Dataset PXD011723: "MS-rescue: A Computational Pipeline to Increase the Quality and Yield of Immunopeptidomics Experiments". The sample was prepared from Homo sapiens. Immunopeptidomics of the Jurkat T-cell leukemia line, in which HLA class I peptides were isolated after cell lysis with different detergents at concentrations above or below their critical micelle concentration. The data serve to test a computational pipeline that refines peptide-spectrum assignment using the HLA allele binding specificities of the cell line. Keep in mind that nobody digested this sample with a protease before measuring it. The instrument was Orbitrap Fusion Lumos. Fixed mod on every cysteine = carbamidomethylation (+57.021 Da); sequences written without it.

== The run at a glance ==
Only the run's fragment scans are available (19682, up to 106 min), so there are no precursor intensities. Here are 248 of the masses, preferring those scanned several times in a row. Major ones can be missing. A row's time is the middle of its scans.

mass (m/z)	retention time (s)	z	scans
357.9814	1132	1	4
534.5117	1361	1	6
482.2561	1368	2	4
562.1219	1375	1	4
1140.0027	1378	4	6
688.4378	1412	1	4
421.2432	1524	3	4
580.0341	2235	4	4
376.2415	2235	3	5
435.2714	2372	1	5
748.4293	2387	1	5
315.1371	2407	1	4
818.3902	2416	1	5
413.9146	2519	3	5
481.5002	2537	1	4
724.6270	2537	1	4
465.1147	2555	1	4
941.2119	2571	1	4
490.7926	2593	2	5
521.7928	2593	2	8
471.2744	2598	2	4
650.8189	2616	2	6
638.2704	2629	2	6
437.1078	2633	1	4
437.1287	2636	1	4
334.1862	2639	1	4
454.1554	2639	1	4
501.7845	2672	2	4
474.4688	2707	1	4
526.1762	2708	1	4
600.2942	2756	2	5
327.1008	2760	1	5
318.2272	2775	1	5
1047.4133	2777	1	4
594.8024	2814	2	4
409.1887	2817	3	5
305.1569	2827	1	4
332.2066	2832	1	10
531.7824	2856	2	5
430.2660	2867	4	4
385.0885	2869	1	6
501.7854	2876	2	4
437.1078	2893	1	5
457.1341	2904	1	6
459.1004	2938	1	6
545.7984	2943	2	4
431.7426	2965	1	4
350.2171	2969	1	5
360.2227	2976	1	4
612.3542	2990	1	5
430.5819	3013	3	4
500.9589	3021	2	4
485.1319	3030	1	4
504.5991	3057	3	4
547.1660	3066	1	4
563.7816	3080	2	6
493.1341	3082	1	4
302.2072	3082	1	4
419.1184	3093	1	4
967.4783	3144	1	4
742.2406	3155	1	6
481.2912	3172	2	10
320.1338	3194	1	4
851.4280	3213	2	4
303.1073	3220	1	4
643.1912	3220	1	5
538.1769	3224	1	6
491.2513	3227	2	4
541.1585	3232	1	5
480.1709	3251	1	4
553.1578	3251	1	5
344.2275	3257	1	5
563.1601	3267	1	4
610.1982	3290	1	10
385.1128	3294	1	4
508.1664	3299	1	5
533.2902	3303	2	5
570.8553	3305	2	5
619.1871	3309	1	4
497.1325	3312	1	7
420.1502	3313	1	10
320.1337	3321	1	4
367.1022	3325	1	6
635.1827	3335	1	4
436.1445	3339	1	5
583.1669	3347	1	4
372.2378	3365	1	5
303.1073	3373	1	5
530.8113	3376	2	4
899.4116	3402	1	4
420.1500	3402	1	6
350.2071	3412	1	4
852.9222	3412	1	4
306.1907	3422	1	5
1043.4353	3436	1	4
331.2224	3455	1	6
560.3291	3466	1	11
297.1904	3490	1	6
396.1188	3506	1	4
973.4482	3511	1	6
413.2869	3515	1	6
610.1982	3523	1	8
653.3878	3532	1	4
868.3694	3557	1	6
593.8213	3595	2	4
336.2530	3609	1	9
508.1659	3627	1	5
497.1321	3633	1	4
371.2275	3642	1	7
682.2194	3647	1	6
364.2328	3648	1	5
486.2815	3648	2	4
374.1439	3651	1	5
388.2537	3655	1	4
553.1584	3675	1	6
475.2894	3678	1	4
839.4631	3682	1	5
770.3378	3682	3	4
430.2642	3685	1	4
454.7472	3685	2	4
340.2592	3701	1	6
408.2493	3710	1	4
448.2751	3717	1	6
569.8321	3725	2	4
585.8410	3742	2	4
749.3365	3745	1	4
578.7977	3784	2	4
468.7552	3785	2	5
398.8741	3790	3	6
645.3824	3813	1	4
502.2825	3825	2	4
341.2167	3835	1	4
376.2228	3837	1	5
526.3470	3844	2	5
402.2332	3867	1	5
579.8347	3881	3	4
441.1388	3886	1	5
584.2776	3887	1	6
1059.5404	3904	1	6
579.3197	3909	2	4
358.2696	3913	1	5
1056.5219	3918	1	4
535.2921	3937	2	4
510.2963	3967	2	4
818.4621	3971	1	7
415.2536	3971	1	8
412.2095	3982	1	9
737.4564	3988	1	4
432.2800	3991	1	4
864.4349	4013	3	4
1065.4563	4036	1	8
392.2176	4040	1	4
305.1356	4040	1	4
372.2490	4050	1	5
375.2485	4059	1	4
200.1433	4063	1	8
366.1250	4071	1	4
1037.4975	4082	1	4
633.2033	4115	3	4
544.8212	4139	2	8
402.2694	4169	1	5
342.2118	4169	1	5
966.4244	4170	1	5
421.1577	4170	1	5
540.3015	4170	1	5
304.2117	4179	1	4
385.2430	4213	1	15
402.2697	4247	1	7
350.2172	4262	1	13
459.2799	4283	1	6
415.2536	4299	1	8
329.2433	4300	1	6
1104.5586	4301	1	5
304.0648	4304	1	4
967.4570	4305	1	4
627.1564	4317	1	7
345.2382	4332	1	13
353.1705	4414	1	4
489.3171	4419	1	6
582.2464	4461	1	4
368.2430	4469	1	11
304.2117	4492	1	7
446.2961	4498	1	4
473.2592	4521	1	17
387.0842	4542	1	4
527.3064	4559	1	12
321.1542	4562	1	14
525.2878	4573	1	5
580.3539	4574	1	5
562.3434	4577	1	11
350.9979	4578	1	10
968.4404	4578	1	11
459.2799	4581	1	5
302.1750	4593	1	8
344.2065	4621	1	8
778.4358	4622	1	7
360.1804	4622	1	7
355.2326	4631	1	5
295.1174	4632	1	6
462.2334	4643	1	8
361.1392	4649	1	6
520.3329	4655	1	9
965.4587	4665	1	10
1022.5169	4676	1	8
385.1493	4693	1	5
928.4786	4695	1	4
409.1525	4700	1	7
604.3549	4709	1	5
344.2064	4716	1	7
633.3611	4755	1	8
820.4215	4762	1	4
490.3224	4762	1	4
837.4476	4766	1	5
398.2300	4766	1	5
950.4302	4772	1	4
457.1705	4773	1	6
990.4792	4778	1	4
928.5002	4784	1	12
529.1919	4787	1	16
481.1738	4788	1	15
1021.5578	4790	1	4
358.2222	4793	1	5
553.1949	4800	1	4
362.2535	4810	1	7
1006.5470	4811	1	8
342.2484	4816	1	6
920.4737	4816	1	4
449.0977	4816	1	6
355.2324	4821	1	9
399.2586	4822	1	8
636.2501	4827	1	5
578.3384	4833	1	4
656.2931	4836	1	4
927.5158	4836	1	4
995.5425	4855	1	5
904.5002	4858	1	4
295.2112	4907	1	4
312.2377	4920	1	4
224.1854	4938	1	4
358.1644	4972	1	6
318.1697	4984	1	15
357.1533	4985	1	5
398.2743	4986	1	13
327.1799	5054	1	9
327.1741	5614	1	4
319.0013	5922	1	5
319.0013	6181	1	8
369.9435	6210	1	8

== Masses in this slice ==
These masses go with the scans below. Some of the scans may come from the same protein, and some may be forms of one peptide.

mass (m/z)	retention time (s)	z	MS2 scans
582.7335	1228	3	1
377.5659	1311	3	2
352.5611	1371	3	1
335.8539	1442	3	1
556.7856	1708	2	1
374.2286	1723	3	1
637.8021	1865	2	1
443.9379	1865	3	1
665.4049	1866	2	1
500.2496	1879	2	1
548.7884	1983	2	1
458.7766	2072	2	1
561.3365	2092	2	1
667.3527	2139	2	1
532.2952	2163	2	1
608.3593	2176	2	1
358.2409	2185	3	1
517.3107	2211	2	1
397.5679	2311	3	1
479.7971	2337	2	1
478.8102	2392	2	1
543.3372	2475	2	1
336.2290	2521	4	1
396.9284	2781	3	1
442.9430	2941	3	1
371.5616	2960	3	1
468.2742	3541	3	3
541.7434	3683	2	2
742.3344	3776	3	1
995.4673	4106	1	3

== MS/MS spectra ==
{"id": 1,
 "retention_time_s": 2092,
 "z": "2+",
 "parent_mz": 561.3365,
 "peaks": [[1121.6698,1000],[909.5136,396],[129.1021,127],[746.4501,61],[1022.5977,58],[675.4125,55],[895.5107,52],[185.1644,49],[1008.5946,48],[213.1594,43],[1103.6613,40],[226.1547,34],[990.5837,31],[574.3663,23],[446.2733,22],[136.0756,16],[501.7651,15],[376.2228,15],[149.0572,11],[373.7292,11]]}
ID: VIYATKGITR (0.98)
From: DNA-directed RNA polymerase I subunit RPA1 (POLR1A, O95602)
Identified fragments: y4 at 446.2733, y5 at 574.3663, y6 at 675.4125, y7 at 746.4501, y7 2+ at 373.7292, y8 at 909.5136, y9 at 1022.5977, b2 at 213.1594, b3 at 376.2228, a2 at 185.1644, parent at 1121.6698, Y immonium at 136.0756

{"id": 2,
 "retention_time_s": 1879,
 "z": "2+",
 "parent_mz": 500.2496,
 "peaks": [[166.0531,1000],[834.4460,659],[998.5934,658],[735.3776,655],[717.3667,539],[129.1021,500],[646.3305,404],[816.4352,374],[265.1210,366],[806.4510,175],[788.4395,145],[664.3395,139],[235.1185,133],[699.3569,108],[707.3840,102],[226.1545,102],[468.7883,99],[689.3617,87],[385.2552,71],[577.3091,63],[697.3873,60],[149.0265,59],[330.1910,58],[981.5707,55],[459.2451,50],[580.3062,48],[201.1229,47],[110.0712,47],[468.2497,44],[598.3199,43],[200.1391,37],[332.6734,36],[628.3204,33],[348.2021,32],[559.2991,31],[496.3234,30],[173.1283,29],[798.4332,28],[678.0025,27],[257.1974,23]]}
ID: HPLTQSAVM[Oxidation] (0.99)
From: Cytochrome b-245 chaperone 1 (CYBC1, Q9BQA9)
Identified fragments: y1 at 166.0531, y2 at 265.1210, b2 at 235.1185, b3 at 348.2021, b5 at 577.3091, b6 at 664.3395, b6 2+ at 332.6734, b7 at 735.3776, b8 at 834.4460, y2-CH4SO at 201.1229, y8-CH4SO at 798.4332, b3-H2O at 330.1910, b5-H2O at 559.2991, b6-H2O at 646.3305, b7-H2O at 717.3667, b8-H2O at 816.4352, a7 at 707.3840, a8 at 806.4510, parent-CH4SO 2+ at 468.2497, internal PLTQSA at 598.3199, H immonium at 110.0712

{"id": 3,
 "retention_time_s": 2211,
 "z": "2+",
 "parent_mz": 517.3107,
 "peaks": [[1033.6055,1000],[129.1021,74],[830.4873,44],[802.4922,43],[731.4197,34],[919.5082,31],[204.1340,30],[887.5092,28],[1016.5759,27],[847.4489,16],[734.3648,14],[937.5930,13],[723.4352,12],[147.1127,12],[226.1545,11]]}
ID: RVIFTGGVGK (0.90)
From: Choline/ethanolaminephosphotransferase 1 (CEPT1, Q9Y6K0)
Identified fragments: y1 at 147.1127, y2 at 204.1340, b7 at 731.4197, b8 at 830.4873, b9 at 887.5092, y1-H2O at 129.1021, a8 at 802.4922

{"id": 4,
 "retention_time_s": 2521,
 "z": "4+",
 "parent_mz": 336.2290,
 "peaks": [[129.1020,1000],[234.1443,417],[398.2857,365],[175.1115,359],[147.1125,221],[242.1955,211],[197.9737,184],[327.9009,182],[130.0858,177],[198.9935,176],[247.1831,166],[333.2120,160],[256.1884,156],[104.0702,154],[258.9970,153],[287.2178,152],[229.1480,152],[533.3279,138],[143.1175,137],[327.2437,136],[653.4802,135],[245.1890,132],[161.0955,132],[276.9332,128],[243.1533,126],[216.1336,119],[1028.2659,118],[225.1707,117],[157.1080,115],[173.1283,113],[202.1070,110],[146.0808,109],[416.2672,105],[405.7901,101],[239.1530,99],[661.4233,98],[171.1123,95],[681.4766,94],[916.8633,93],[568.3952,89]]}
ID: RIKLGLKSLVSK (0.60); RIKLGIKSLVSK (0.35)
These differ only by I and L, which have the same mass.
From: Histone H1.2 (H1-2, P16403) (or a close relative)
Identified fragments, taking the likeliest candidate: y1 at 147.1125, y2 at 234.1443, y3 at 333.2120, y5 at 533.3279, y6 at 661.4233, y8 2+ at 416.2672, b3 at 398.2857, b4 2+ at 256.1884, b5 at 568.3952, b6 at 681.4766, y1-H2O at 129.1020, y1-NH3 at 130.0858, y2-H2O at 216.1336, b4-H2O 2+ at 247.1831, a2 at 242.1955, a6 at 653.4802

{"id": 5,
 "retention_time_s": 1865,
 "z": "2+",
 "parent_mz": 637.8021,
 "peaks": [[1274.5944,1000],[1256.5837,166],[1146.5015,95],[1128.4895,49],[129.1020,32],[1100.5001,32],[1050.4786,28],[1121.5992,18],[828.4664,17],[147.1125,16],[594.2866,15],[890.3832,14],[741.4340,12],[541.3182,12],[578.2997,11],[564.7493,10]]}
ID: unknown

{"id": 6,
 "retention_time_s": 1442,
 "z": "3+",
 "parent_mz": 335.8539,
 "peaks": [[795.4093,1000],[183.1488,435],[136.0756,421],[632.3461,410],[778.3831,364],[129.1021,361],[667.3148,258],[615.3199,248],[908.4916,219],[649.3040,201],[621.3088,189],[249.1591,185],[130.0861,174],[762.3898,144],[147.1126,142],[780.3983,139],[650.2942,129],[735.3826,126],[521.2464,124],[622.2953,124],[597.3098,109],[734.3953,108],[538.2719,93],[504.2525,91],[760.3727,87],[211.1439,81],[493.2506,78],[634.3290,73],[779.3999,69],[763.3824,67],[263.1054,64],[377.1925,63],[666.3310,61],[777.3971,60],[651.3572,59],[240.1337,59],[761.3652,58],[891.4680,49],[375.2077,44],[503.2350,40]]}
ID: PLYGRGSQK (0.99)
From: E3 ubiquitin-protein ligase RNF5 (RNF5, Q99942)
Identified fragments: y1 at 147.1126, y6 at 632.3461, y7 at 795.4093, y8 at 908.4916, b2 at 211.1439, y1-H2O at 129.1021, y1-NH3 at 130.0861, y6-NH3 at 615.3199, y7-H2O at 777.3971, y7-NH3 at 778.3831, y8-NH3 at 891.4680, a2 at 183.1488, internal YGR at 377.1925, Y immonium at 136.0756

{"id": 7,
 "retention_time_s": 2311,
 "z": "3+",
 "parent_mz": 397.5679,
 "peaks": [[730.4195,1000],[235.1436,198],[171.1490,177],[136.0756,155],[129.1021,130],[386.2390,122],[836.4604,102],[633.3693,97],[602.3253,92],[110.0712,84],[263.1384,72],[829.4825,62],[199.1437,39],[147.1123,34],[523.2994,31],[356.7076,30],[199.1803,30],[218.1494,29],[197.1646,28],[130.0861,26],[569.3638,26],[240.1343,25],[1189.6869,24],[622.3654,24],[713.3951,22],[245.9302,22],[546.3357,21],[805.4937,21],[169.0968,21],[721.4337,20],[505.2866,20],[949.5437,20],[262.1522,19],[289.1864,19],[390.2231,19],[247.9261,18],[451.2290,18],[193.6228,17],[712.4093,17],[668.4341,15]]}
ID: VVYVPSVRGSK (0.99)
From: GPI inositol-deacylase (PGAP1, Q75T13)
Identified fragments: y1 at 147.1123, y5 at 546.3357, y6 at 633.3693, y7 at 730.4195, y8 at 829.4825, b2 at 199.1437, y1-H2O at 129.1021, y1-NH3 at 130.0861, y7-H2O at 712.4093, y7-NH3 at 713.3951, y7-H2O 2+ at 356.7076, a2 at 171.1490, internal VY-CO at 235.1436, internal VY at 263.1384, Y immonium at 136.0756
Likely co-fragmented peptide: KLLDVVHPAAK, charge 3, m/z 397.58; its peaks: y2 at 218.1494, y3 at 289.1864, y4 at 386.2390, y5 at 523.2994, b5 at 569.3638, y6 at 622.3654, b6 at 668.4341, y7 at 721.4337, b7 at 805.4937, y8 at 836.4604, y9 at 949.5437

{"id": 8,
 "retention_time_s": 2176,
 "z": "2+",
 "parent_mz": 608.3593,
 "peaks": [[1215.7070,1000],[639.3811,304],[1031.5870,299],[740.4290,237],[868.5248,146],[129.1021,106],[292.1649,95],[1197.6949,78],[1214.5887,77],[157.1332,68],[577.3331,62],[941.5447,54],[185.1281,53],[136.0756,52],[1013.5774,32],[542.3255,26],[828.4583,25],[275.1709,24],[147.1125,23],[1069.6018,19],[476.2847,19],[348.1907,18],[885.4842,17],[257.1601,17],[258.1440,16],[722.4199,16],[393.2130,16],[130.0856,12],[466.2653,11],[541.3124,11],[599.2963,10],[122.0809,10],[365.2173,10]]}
ID: AIYKTPPGIQK (0.99)
From: BCL-6 corepressor (BCOR, Q6W2J9)
Identified fragments: y1 at 147.1125, y2 at 275.1709, y5 at 542.3255, y6 at 639.3811, y7 at 740.4290, y8 at 868.5248, y9 at 1031.5870, b2 at 185.1281, b3 at 348.1907, b4 at 476.2847, b5 at 577.3331, b8 at 828.4583, b9 at 941.5447, b10 at 1069.6018, y1-H2O at 129.1021, y1-NH3 at 130.0856, y2-H2O at 257.1601, y2-NH3 at 258.1440, y7-H2O at 722.4199, y9-H2O at 1013.5774, a2 at 157.1332, parent at 1215.7070, internal YK at 292.1649, internal PPGI at 365.2173, internal YKT at 393.2130, Y immonium at 136.0756

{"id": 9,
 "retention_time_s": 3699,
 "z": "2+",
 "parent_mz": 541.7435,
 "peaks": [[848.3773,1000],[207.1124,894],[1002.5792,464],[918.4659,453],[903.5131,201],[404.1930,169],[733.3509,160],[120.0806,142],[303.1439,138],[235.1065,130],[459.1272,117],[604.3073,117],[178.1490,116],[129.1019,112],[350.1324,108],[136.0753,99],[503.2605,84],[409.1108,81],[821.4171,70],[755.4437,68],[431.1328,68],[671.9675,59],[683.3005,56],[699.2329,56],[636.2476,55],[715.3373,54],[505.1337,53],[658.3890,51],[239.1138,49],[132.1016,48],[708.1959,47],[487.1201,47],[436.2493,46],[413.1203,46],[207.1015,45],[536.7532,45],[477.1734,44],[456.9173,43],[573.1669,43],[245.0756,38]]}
ID: SFDETVTHF (0.99)
From: DNA topoisomerase 2-binding protein 1 (TOPBP1, Q92547)
Identified fragments: y2 at 303.1439, y3 at 404.1930, y4 at 503.2605, y5 at 604.3073, y6 at 733.3509, y7 at 848.3773, b2 at 235.1065, b3 at 350.1324, y6-H2O at 715.3373, a2 at 207.1124, internal TH at 239.1138, internal DE at 245.0756, F immonium at 120.0806

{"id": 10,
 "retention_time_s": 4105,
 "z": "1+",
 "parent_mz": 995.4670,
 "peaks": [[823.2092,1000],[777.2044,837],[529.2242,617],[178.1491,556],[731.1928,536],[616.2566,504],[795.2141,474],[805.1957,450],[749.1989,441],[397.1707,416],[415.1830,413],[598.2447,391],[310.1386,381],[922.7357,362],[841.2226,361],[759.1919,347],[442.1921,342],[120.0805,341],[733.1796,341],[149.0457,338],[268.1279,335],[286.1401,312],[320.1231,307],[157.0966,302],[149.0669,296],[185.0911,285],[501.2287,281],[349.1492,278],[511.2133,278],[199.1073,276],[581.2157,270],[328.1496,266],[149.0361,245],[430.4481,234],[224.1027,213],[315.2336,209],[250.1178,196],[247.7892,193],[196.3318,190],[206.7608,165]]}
ID: SPTENSFTL (0.98)
From: Ribonucleoside-diphosphate reductase subunit M2 (RRM2, P31350)
Identified fragments: b2 at 185.0911, b3 at 286.1401, b4 at 415.1830, b5 at 529.2242, b6 at 616.2566, b4-H2O at 397.1707, b5-H2O at 511.2133, b6-H2O at 598.2447, a2 at 157.0966, a5 at 501.2287, internal PTE-H2O at 310.1386, internal PTE at 328.1496, internal NSF at 349.1492, internal PTEN at 442.1921, F immonium at 120.0805

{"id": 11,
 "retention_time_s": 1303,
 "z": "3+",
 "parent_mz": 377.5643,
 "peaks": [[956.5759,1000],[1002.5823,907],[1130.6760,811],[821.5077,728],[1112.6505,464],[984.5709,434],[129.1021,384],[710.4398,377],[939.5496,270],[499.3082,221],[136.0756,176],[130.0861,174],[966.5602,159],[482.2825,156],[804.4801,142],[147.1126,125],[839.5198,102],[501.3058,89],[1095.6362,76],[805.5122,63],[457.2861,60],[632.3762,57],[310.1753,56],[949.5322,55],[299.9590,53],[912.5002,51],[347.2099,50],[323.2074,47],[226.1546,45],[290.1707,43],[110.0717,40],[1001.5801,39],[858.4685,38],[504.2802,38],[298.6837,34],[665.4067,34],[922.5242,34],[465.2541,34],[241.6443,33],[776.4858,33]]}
ID: RVSRPPKYK (0.99)
From: Zinc finger protein 839 (ZNF839, A8K0R7)
Identified fragments: y1 at 147.1126, y2 at 310.1753, y5 at 632.3762, b4 at 499.3082, b5 2+ at 298.6837, b6 2+ at 347.2099, b7 at 821.5077, b8 at 984.5709, y1-H2O at 129.1021, y1-NH3 at 130.0861, b4-NH3 at 482.2825, b4-NH3 2+ at 241.6443, b5-NH3 2+ at 290.1707, b7-NH3 at 804.4801, b8-H2O at 966.5602, a8 at 956.5759, parent at 1130.6760, internal PK at 226.1546, internal PPK at 323.2074, Y immonium at 136.0756

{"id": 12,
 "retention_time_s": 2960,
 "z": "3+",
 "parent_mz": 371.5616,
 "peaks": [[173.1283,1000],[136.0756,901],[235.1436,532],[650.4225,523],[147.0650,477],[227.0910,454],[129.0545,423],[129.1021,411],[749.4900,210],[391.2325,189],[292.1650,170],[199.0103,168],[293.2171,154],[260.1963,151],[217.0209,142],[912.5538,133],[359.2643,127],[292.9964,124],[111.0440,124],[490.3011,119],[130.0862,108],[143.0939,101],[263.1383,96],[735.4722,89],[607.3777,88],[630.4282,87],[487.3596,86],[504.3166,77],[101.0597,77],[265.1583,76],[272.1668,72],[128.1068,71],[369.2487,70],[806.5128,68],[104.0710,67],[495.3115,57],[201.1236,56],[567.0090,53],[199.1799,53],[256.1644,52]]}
ID: SIYVYKVLK (0.99)
From: Histone H2B type 3-B (H2BC26, Q8N257) (or a close relative)
Identified fragments: y2 at 260.1963, y3 at 359.2643, y4 at 487.3596, y5 at 650.4225, y6 at 749.4900, y7 at 912.5538, b2 at 201.1236, y1-H2O at 129.1021, y1-NH3 at 130.0862, a2 at 173.1283, internal YV-CO at 235.1436, internal YV at 263.1383, internal YK at 292.1650, internal VYK at 391.2325, internal VYKV at 490.3011, internal YKVL at 504.3166, Y immonium at 136.0756

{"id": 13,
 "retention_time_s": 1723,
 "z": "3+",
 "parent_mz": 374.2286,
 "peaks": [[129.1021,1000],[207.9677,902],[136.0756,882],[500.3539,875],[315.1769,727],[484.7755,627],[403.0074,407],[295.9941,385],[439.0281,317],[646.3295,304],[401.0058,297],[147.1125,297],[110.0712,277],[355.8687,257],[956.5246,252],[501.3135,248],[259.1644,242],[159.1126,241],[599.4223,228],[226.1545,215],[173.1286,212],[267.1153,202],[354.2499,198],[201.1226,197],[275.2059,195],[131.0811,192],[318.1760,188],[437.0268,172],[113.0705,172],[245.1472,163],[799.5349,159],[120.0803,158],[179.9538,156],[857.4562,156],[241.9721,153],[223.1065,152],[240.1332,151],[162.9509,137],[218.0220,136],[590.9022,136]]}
ID: GTYSLVPKKK (0.99)
From: Histone-lysine N-methyltransferase EHMT1 (EHMT1, Q9H9B1)
Identified fragments: y1 at 147.1125, y2 at 275.2059, y4 at 500.3539, y5 at 599.4223, y7 at 799.5349, y1-H2O at 129.1021, a2 at 131.0811, internal PKK at 354.2499, Y immonium at 136.0756

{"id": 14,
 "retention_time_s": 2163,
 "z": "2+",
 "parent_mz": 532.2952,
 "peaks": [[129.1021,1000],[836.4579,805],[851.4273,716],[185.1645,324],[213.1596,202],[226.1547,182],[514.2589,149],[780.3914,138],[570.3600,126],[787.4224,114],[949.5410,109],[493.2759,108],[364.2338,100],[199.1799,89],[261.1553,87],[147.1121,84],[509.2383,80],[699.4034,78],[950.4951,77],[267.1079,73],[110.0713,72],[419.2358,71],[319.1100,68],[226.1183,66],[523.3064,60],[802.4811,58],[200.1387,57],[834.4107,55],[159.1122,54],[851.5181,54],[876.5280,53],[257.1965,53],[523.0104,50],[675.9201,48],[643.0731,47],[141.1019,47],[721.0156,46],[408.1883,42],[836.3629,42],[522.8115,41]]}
ID: IVAGTLTNKM[Oxidation] (0.99)
From: NADH dehydrogenase [ubiquinone] iron-sulfur protein 7, mitochondrial (NDUFS7, O75251)
Identified fragments: y3 at 408.1883, y4 at 509.2383, y7 at 780.3914, y8 at 851.4273, y9 at 950.4951, b2 at 213.1596, a2 at 185.1645

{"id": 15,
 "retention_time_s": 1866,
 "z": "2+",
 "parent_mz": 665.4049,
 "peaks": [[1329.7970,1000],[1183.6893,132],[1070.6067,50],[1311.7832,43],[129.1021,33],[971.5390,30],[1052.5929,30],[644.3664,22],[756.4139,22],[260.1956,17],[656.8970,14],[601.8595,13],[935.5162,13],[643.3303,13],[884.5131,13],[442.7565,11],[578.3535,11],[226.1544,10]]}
ID: RVYSHLKSVLK (0.99)
From: Integrator complex subunit 11 (INTS11, Q5TA45)
Identified fragments: y2 at 260.1956, b5 at 643.3303, b6 at 756.4139, b7 at 884.5131, b7 2+ at 442.7565, b8 at 971.5390, b9 at 1070.6067, b10 at 1183.6893, y1-H2O at 129.1021, b9-H2O at 1052.5929, parent at 1329.7970

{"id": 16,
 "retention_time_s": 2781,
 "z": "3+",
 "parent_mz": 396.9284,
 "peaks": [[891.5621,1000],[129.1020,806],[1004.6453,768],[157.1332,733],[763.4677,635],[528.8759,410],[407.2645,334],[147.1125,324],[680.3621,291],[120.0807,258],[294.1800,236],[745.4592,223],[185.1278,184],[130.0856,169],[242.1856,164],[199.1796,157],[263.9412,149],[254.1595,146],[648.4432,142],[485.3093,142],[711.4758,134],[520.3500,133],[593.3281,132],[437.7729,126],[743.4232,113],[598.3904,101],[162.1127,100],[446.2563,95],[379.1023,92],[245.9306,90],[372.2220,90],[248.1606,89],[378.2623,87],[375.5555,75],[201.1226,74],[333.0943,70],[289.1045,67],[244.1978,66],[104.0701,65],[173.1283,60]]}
ID: ALIKDKILFK (0.99)
From: Chromosome transmission fidelity protein 8 homolog (CHTF8, P0CG13)
Identified fragments: y1 at 147.1125, y2 at 294.1800, y3 at 407.2645, y4 at 520.3500, y5 at 648.4432, y6 at 763.4677, y7 at 891.5621, y8 at 1004.6453, b2 at 185.1278, y1-H2O at 129.1020, y1-NH3 at 130.0856, y6-H2O at 745.4592, y7-NH3 2+ at 437.7729, a2 at 157.1332, internal IK at 242.1856, internal KDK at 372.2220, internal IKDK at 485.3093, F immonium at 120.0807

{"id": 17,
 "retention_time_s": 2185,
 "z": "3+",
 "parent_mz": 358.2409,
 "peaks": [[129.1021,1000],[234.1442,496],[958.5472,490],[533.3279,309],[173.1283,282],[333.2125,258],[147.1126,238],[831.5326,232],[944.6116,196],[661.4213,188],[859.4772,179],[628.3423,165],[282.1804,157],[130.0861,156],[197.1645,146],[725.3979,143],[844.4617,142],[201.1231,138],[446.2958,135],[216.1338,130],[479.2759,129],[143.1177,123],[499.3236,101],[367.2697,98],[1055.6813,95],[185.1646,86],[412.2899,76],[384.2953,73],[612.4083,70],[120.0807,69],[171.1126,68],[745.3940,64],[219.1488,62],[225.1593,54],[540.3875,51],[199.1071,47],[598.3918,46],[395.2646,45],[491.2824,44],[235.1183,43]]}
ID: KLGLKSLVSK (0.60); KLGIKSLVSK (0.35)
These differ only by I and L, which have the same mass.
From: Histone H1.2 (H1-2, P16403) (or a close relative)
Identified fragments, taking the likeliest candidate: y1 at 147.1126, y2 at 234.1442, y3 at 333.2125, y4 at 446.2958, y5 at 533.3279, y6 at 661.4213, y8 at 831.5326, y9 at 944.6116, b4 at 412.2899, b5 at 540.3875, y1-H2O at 129.1021, y1-NH3 at 130.0861, y2-H2O at 216.1338, b2-NH3 at 225.1593, b3-NH3 at 282.1804, b4-NH3 at 395.2646, a4 at 384.2953, internal LG-CO at 143.1177, internal LG at 171.1126, internal SL-CO at 173.1283, internal SL at 201.1231

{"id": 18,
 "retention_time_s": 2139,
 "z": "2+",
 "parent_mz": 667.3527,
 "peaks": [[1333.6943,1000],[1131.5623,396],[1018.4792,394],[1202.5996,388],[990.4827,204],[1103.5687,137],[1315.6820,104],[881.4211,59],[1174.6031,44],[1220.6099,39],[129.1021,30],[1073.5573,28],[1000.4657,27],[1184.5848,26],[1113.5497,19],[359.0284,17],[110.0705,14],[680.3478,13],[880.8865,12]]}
ID: SPRGPGQGSGHLAI (0.90)
From: Arf-GAP with coiled-coil, ANK repeat and PH domain-containing protein 1 (ACAP1, Q15027)
Identified fragments: b7 at 680.3478, b10 at 881.4211, b11 at 1018.4792, b12 at 1131.5623, b13 at 1202.5996, b11-H2O at 1000.4657, b12-H2O at 1113.5497, b13-H2O at 1184.5848, a11 at 990.4827, a12 at 1103.5687, a13 at 1174.6031, parent at 1333.6943, H immonium at 110.0705

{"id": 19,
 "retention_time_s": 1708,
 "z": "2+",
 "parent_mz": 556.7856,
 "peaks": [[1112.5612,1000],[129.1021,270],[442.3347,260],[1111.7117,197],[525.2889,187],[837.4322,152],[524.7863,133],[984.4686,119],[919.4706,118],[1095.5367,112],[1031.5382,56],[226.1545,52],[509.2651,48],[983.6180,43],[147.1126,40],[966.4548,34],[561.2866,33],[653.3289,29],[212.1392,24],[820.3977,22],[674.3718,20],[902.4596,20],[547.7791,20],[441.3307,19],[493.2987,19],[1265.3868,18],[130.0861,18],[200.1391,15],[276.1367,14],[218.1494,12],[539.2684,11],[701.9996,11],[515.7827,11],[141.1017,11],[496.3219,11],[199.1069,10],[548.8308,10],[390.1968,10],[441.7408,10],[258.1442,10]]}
ID: KM[Oxidation]YLTPSEK (0.99)
From: Cytoplasmic FMR1-interacting protein 2 (CYFIP2, Q96F07)
Identified fragments: y1 at 147.1126, y5 at 561.2866, y6 at 674.3718, y8 at 984.4686, b2 at 276.1367, b5 at 653.3289, b8 at 966.4548, y1-H2O at 129.1021, y1-NH3 at 130.0861, y2-H2O at 258.1442, b2-CH4SO at 212.1392, b7-NH3 at 820.3977, b8-CH4SO at 902.4596, parent-CH4SO 2+ at 524.7863, parent-H2O 2+ at 547.7791, parent at 1112.5612

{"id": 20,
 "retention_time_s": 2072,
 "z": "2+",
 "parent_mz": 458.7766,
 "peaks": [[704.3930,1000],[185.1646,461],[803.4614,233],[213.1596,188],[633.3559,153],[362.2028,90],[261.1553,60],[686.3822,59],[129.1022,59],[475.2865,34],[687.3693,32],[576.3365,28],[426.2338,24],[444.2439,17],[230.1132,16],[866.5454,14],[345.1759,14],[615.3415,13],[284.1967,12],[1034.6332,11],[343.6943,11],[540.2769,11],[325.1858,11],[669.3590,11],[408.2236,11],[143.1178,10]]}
Compared with scan 14, this peptide measures about 147.04 Da lighter. Shared peaks include scan 14's b2. Shifted by that mass: scan 14's y3 to 261.1553 (y2 here), y4 to 362.2028 (y3 here), y7 to 633.3559 (y6 here), y8 to 704.3930 (y7 here), y9 to 803.4614 (y8 here).
ID: IVAGTLTNK (0.99)
From: NADH dehydrogenase [ubiquinone] iron-sulfur protein 7, mitochondrial (NDUFS7, O75251)
Identified fragments: y2 at 261.1553, y3 at 362.2028, y4 at 475.2865, y5 at 576.3365, y6 at 633.3559, y7 at 704.3930, y8 at 803.4614, b2 at 213.1596, b3 at 284.1967, y1-H2O at 129.1022, y3-NH3 at 345.1759, y6-H2O at 615.3415, y7-H2O at 686.3822, y7-NH3 at 687.3693, y7-H2O 2+ at 343.6943, a2 at 185.1646, internal AGT at 230.1132

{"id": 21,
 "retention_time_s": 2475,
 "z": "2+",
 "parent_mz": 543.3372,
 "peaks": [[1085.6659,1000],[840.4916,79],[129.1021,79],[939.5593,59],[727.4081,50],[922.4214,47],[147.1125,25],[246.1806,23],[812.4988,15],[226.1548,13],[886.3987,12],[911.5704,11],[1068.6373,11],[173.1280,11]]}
ID: ARELKELVK (0.85)
Identified fragments: y1 at 147.1125, y2 at 246.1806, b6 at 727.4081, b7 at 840.4916, b8 at 939.5593, y1-H2O at 129.1021, a7 at 812.4988, a8 at 911.5704, parent at 1085.6659

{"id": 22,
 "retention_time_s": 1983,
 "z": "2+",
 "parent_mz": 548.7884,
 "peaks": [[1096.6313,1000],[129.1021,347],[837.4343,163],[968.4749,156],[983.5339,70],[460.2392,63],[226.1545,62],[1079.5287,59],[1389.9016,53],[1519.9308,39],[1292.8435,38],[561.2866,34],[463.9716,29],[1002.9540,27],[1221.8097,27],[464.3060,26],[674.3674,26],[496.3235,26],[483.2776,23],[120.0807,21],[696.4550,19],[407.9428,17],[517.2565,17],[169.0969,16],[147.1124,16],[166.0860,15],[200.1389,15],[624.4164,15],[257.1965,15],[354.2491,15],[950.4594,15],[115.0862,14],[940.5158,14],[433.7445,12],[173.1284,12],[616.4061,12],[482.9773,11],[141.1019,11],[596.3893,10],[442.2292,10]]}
Relative to scan 19, the neutral mass is about 15.99 Da lighter. The peaks in common include scan 19's y1, y5 and y6. Moved by the same mass: that scan's b8 to 950.4594, y8 to 968.4749.
ID: KMYLTPSEK (0.99)
From: Cytoplasmic FMR1-interacting protein 2 (CYFIP2, Q96F07)
Identified fragments: y1 at 147.1124, y4 at 460.2392, y5 at 561.2866, y6 at 674.3674, y7 at 837.4343, y8 at 968.4749, b8 at 950.4594, y1-H2O at 129.1021, y4-H2O at 442.2292

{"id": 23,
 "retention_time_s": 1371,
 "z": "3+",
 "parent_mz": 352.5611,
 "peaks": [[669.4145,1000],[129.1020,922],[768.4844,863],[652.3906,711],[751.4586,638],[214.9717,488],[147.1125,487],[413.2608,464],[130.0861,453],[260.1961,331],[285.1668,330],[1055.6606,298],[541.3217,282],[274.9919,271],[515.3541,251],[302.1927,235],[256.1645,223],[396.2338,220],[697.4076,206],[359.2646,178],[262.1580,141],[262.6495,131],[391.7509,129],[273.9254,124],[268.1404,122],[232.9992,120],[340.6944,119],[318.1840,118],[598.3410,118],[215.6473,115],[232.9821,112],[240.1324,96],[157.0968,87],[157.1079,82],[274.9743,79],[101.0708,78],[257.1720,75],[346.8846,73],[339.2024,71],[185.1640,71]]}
ID: RQKQGVVLK (0.99)
From: Interferon-induced, double-stranded RNA-activated protein kinase (EIF2AK2, P19525)
Identified fragments: y1 at 147.1125, y2 at 260.1961, y3 at 359.2646, y5 at 515.3541, b2 at 285.1668, b3 at 413.2608, b4 at 541.3217, b5 at 598.3410, b6 at 697.4076, y1-H2O at 129.1020, y1-NH3 at 130.0861, b2-NH3 at 268.1404, b3-NH3 at 396.2338, b4-H2O 2+ at 262.1580, b4-NH3 2+ at 262.6495, b6-NH3 2+ at 340.6944, a2 at 257.1720, a6 at 669.4145, parent-NH3 3+ at 346.8846, parent at 1055.6606, internal GVV at 256.1645, Q immonium at 101.0708

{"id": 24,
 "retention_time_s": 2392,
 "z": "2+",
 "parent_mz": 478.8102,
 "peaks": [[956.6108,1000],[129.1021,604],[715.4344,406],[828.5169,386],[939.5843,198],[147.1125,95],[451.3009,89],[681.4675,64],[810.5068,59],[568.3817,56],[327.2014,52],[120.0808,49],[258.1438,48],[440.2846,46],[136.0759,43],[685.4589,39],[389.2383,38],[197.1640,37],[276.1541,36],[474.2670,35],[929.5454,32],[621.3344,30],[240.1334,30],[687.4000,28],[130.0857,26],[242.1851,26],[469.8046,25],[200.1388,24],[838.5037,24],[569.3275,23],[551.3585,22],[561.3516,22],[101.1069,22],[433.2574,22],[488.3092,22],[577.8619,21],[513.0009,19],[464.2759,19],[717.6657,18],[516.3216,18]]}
ID: KLGGLVIEK (0.99)
From: DNA topoisomerase 2-binding protein 1 (TOPBP1, Q92547)
Identified fragments: y1 at 147.1125, y2 at 276.1541, y3 at 389.2383, y4 at 488.3092, y7 at 715.4344, y8 at 828.5169, b2 at 242.1851, b6 at 568.3817, b7 at 681.4675, b8 at 810.5068, y1-H2O at 129.1021, y1-NH3 at 130.0857, y2-H2O at 258.1438, b5-H2O at 451.3009, b6-NH3 at 551.3585, a1 at 101.1069, parent-H2O 2+ at 469.8046, parent at 956.6108, internal GGLV at 327.2014

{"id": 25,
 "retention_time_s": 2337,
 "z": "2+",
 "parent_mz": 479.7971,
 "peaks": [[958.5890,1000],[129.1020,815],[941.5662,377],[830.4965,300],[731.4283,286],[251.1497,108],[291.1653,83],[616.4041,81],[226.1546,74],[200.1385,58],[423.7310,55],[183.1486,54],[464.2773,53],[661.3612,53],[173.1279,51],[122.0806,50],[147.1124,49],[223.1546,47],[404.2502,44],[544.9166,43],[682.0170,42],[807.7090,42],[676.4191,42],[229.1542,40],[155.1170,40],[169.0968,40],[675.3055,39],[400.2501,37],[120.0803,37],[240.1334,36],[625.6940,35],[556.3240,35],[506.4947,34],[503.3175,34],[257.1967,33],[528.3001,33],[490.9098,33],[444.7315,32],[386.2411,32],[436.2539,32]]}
ID: KVDLVLSGK (0.90)
From: G protein-regulated inducer of neurite outgrowth 1 (GPRIN1, Q7Z2K8)
Identified fragments: y1 at 147.1124, y3 at 291.1653, y4 at 404.2502, y5 at 503.3175, y6 at 616.4041, y7 at 731.4283, y8 at 830.4965, y1-H2O at 129.1020, y4-H2O at 386.2411, parent at 958.5890

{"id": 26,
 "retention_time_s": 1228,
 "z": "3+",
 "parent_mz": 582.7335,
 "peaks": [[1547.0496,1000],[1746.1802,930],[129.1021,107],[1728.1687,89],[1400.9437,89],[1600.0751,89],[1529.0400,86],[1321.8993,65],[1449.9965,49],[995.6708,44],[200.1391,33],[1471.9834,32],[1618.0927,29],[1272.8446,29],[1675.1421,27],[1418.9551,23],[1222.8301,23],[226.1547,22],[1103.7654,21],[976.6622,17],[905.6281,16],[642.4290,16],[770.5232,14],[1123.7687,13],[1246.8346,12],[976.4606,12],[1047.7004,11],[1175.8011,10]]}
ID: AKPKVVKPKKAAPKKK (0.99)
From: Histone H1.2 (H1-2, P16403)
Identified fragments: y6 at 642.4290, y7 at 770.5232, y9 at 995.6708, y10 at 1123.7687, y11 at 1222.8301, y12 at 1321.8993, y13 at 1449.9965, y14 at 1547.0496, y15 at 1675.1421, b2 at 200.1391, b9 at 976.6622, b11 at 1175.8011, b12 at 1246.8346, b14 at 1471.9834, b15 at 1600.0751, y1-H2O at 129.1021, parent at 1746.1802, internal KP at 226.1547

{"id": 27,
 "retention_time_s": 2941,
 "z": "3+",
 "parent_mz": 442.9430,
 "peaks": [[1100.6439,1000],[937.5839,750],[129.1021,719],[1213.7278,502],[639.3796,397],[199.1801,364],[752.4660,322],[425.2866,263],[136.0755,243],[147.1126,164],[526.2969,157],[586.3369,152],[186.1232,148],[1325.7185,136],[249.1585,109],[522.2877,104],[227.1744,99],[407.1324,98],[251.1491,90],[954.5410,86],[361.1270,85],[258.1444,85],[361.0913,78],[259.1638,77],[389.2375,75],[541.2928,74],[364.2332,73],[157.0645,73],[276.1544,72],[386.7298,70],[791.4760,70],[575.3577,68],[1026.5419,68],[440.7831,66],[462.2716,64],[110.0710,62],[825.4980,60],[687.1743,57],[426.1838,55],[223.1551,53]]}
ID: ILYGKIIHLEK (0.99)
From: Chromosome transmission fidelity protein 8 homolog (CHTF8, P0CG13)
Identified fragments: y1 at 147.1126, y2 at 276.1544, y3 at 389.2375, y4 at 526.2969, y5 at 639.3796, y6 at 752.4660, y7 2+ at 440.7831, y8 at 937.5839, y9 at 1100.6439, y10 at 1213.7278, b2 at 227.1744, b5 at 575.3577, y1-H2O at 129.1021, y2-H2O at 258.1444, a2 at 199.1801, internal GK at 186.1232, internal IH-CO at 223.1551, internal IH at 251.1491, internal IIH at 364.2332, internal LYGK at 462.2716, H immonium at 110.0710, Y immonium at 136.0755

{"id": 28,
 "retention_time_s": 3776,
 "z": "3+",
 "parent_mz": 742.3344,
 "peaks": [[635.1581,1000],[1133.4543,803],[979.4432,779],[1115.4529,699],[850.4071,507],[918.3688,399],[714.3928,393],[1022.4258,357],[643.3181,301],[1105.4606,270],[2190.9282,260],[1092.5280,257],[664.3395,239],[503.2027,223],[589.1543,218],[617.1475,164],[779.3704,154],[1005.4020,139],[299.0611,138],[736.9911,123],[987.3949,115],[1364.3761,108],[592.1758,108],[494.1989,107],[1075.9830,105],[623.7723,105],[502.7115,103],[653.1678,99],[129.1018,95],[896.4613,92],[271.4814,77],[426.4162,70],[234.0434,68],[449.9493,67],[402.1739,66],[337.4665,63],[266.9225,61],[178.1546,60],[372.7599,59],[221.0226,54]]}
ID: [Acetyl]-SGDHLHNDSQIEADFRLND (0.90)
From: DNA topoisomerase 1 (TOP1, P11387)
Identified fragments: y5 at 664.3395, y6 at 779.3704, y7 at 850.4071, y8 at 979.4432, y9 at 1092.5280, b7 2+ at 402.1739, b8 at 918.3688, b9 at 1005.4020, b9 2+ at 503.2027, b10 at 1133.4543, b11 2+ at 623.7723, b9-H2O at 987.3949, b9-H2O 2+ at 494.1989, b10-H2O at 1115.4529, a10 at 1105.4606

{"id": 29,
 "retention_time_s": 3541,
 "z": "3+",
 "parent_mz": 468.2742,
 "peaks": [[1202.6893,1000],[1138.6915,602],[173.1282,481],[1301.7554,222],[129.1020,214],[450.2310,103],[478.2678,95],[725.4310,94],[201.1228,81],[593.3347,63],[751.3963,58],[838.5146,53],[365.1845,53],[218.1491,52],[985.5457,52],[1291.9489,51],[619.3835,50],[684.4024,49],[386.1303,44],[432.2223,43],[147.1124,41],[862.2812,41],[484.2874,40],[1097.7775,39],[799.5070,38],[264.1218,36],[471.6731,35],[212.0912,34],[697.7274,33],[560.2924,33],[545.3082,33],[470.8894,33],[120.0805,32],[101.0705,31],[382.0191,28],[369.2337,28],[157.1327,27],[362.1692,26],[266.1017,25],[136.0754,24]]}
ID: TVLRVDQIIM[Oxidation]AK (0.99)
From: T-complex protein 1 subunit theta (CCT8, P50990)
Identified fragments: y1 at 147.1124, y2 at 218.1491, y3 at 365.1845, y4 at 478.2678, y9 2+ at 545.3082, y10 at 1202.6893, y11 at 1301.7554, b2 at 201.1228, b6 at 684.4024, b10 2+ at 593.3347, y1-H2O at 129.1020, y10-CH4SO at 1138.6915, a2 at 173.1282, internal LRVD at 484.2874, Q immonium at 101.0705

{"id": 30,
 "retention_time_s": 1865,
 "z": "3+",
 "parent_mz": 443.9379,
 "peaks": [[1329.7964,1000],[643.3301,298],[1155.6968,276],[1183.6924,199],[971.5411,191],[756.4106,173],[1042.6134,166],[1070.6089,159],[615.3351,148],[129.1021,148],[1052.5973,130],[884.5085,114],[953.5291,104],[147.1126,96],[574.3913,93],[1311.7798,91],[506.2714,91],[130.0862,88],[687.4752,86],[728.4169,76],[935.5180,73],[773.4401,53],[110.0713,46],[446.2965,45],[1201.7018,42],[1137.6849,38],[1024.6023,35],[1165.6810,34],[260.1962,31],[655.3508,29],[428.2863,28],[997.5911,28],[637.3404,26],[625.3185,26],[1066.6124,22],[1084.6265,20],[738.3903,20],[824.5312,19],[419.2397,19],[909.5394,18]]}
Same neutral mass as scan 15, in a different charge state and at about the same time. Shared peaks include scan 15's b5, b6, b7, b8, b9, b10 and y2.
ID: RVYSHLKSVLK (0.99)
From: Integrator complex subunit 11 (INTS11, Q5TA45)
Identified fragments: y1 at 147.1126, y2 at 260.1962, y4 at 446.2965, y5 at 574.3913, y6 at 687.4752, y7 at 824.5312, b3 at 419.2397, b4 at 506.2714, b5 at 643.3301, b6 at 756.4106, b7 at 884.5085, b8 at 971.5411, b9 at 1070.6089, b10 at 1183.6924, y1-H2O at 129.1021, y1-NH3 at 130.0862, y4-H2O at 428.2863, y10-H2O at 1155.6968, b5-H2O at 625.3185, b8-H2O at 953.5291, b9-H2O at 1052.5973, b10-H2O at 1165.6810, a5 at 615.3351, a6 at 728.4169, a9 at 1042.6134, parent at 1329.7964, H immonium at 110.0713

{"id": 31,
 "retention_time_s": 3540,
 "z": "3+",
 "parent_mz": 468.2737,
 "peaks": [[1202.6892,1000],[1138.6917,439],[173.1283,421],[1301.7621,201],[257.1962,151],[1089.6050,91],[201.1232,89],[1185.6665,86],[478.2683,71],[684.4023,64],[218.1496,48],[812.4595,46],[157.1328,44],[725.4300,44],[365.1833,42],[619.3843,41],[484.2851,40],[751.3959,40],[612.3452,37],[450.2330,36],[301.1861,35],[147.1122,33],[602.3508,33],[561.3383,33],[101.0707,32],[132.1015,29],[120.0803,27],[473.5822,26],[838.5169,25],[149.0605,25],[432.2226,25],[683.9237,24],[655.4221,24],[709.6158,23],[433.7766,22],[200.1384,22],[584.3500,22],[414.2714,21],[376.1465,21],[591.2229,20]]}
Same precursor as scan 29 and at about the same time. Recurring here: that scan's b2, b6, y1, y2, y3, y4, y10 and y11.
ID: TVLRVDQIIM[Oxidation]AK (0.99)
From: T-complex protein 1 subunit theta (CCT8, P50990)
Identified fragments: y1 at 147.1122, y2 at 218.1496, y3 at 365.1833, y4 at 478.2683, y9 at 1089.6050, y10 at 1202.6892, y11 at 1301.7621, b2 at 201.1232, b6 at 684.4023, b7 at 812.4595, b10 at 1185.6665, y2-H2O at 200.1384, y3-CH4SO at 301.1861, y4-CH4SO at 414.2714, y10-CH4SO at 1138.6917, a2 at 173.1283, internal LRVD at 484.2851, Q immonium at 101.0707

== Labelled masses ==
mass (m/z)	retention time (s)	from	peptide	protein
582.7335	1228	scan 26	AKPKVVKPKKAAPKKK	H1-2
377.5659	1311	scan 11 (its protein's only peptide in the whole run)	RVSRPPKYK	ZNF839 (rests on one peptide)
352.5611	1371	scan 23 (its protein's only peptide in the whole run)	RQKQGVVLK	EIF2AK2 (rests on one peptide)
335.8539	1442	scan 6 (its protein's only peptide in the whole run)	PLYGRGSQK	RNF5 (rests on one peptide)
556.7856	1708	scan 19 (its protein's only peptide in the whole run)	KM[Oxidation]YLTPSEK	CYFIP2 (rests on one peptide)
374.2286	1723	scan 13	GTYSLVPKKK	EHMT1
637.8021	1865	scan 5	unknown	-
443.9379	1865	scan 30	RVYSHLKSVLK	INTS11
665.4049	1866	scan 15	RVYSHLKSVLK	INTS11
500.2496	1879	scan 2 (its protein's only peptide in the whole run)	HPLTQSAVM[Oxidation]	CYBC1 (rests on one peptide)
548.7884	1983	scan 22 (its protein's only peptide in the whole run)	KMYLTPSEK	CYFIP2 (rests on one peptide)
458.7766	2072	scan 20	IVAGTLTNK	NDUFS7
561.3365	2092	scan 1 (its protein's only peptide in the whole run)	VIYATKGITR	POLR1A (rests on one peptide)
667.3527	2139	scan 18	SPRGPGQGSGHLAI	ACAP1
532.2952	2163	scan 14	IVAGTLTNKM[Oxidation]	NDUFS7
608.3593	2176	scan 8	AIYKTPPGIQK	BCOR
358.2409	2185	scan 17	KLGLKSLVSK (I or L uncertain)	H1-2 (or a close relative)
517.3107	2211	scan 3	RVIFTGGVGK	CEPT1
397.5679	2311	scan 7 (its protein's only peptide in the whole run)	VVYVPSVRGSK	PGAP1 (rests on one peptide)
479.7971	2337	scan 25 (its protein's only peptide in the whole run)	KVDLVLSGK	GPRIN1 (rests on one peptide)
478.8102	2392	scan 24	KLGGLVIEK	TOPBP1
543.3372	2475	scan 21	ARELKELVK	-
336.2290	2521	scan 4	RIKLGLKSLVSK (I or L uncertain)	H1-2 (or a close relative)
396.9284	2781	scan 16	ALIKDKILFK	CHTF8
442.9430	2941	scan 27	ILYGKIIHLEK	CHTF8
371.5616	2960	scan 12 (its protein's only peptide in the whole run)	SIYVYKVLK	H2BC26 (or a close relative) (rests on one peptide)
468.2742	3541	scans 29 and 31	TVLRVDQIIM[Oxidation]AK	CCT8
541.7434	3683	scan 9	SFDETVTHF	TOPBP1
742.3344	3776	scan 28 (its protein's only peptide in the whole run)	[Acetyl]-SGDHLHNDSQIEADFRLND	TOP1 (rests on one peptide)
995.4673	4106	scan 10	SPTENSFTL	RRM2

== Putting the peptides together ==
- Scans 4, 17 and 26: 3 peptides of Histone H1.2 (H1-2, P16403). These scans cover residues 79-90 and 198-213 of its 213 residues. 2 of the peptides could also come from a close relative.
- Scans 9 and 24: 2 peptides of DNA topoisomerase 2-binding protein 1 (TOPBP1, Q92547). These scans cover residues 937-945 and 1289-1297 of its 1522 residues.
- Scans 14 and 20: 2 peptides of NADH dehydrogenase [ubiquinone] iron-sulfur protein 7, mitochondrial (NDUFS7, O75251). These scans cover residues 121-130 of its 213 residues.
- Scans 16 and 27: 2 peptides of Chromosome transmission fidelity protein 8 homolog (CHTF8, P0CG13). These scans cover residues 58-68 and 98-107 of its 121 residues.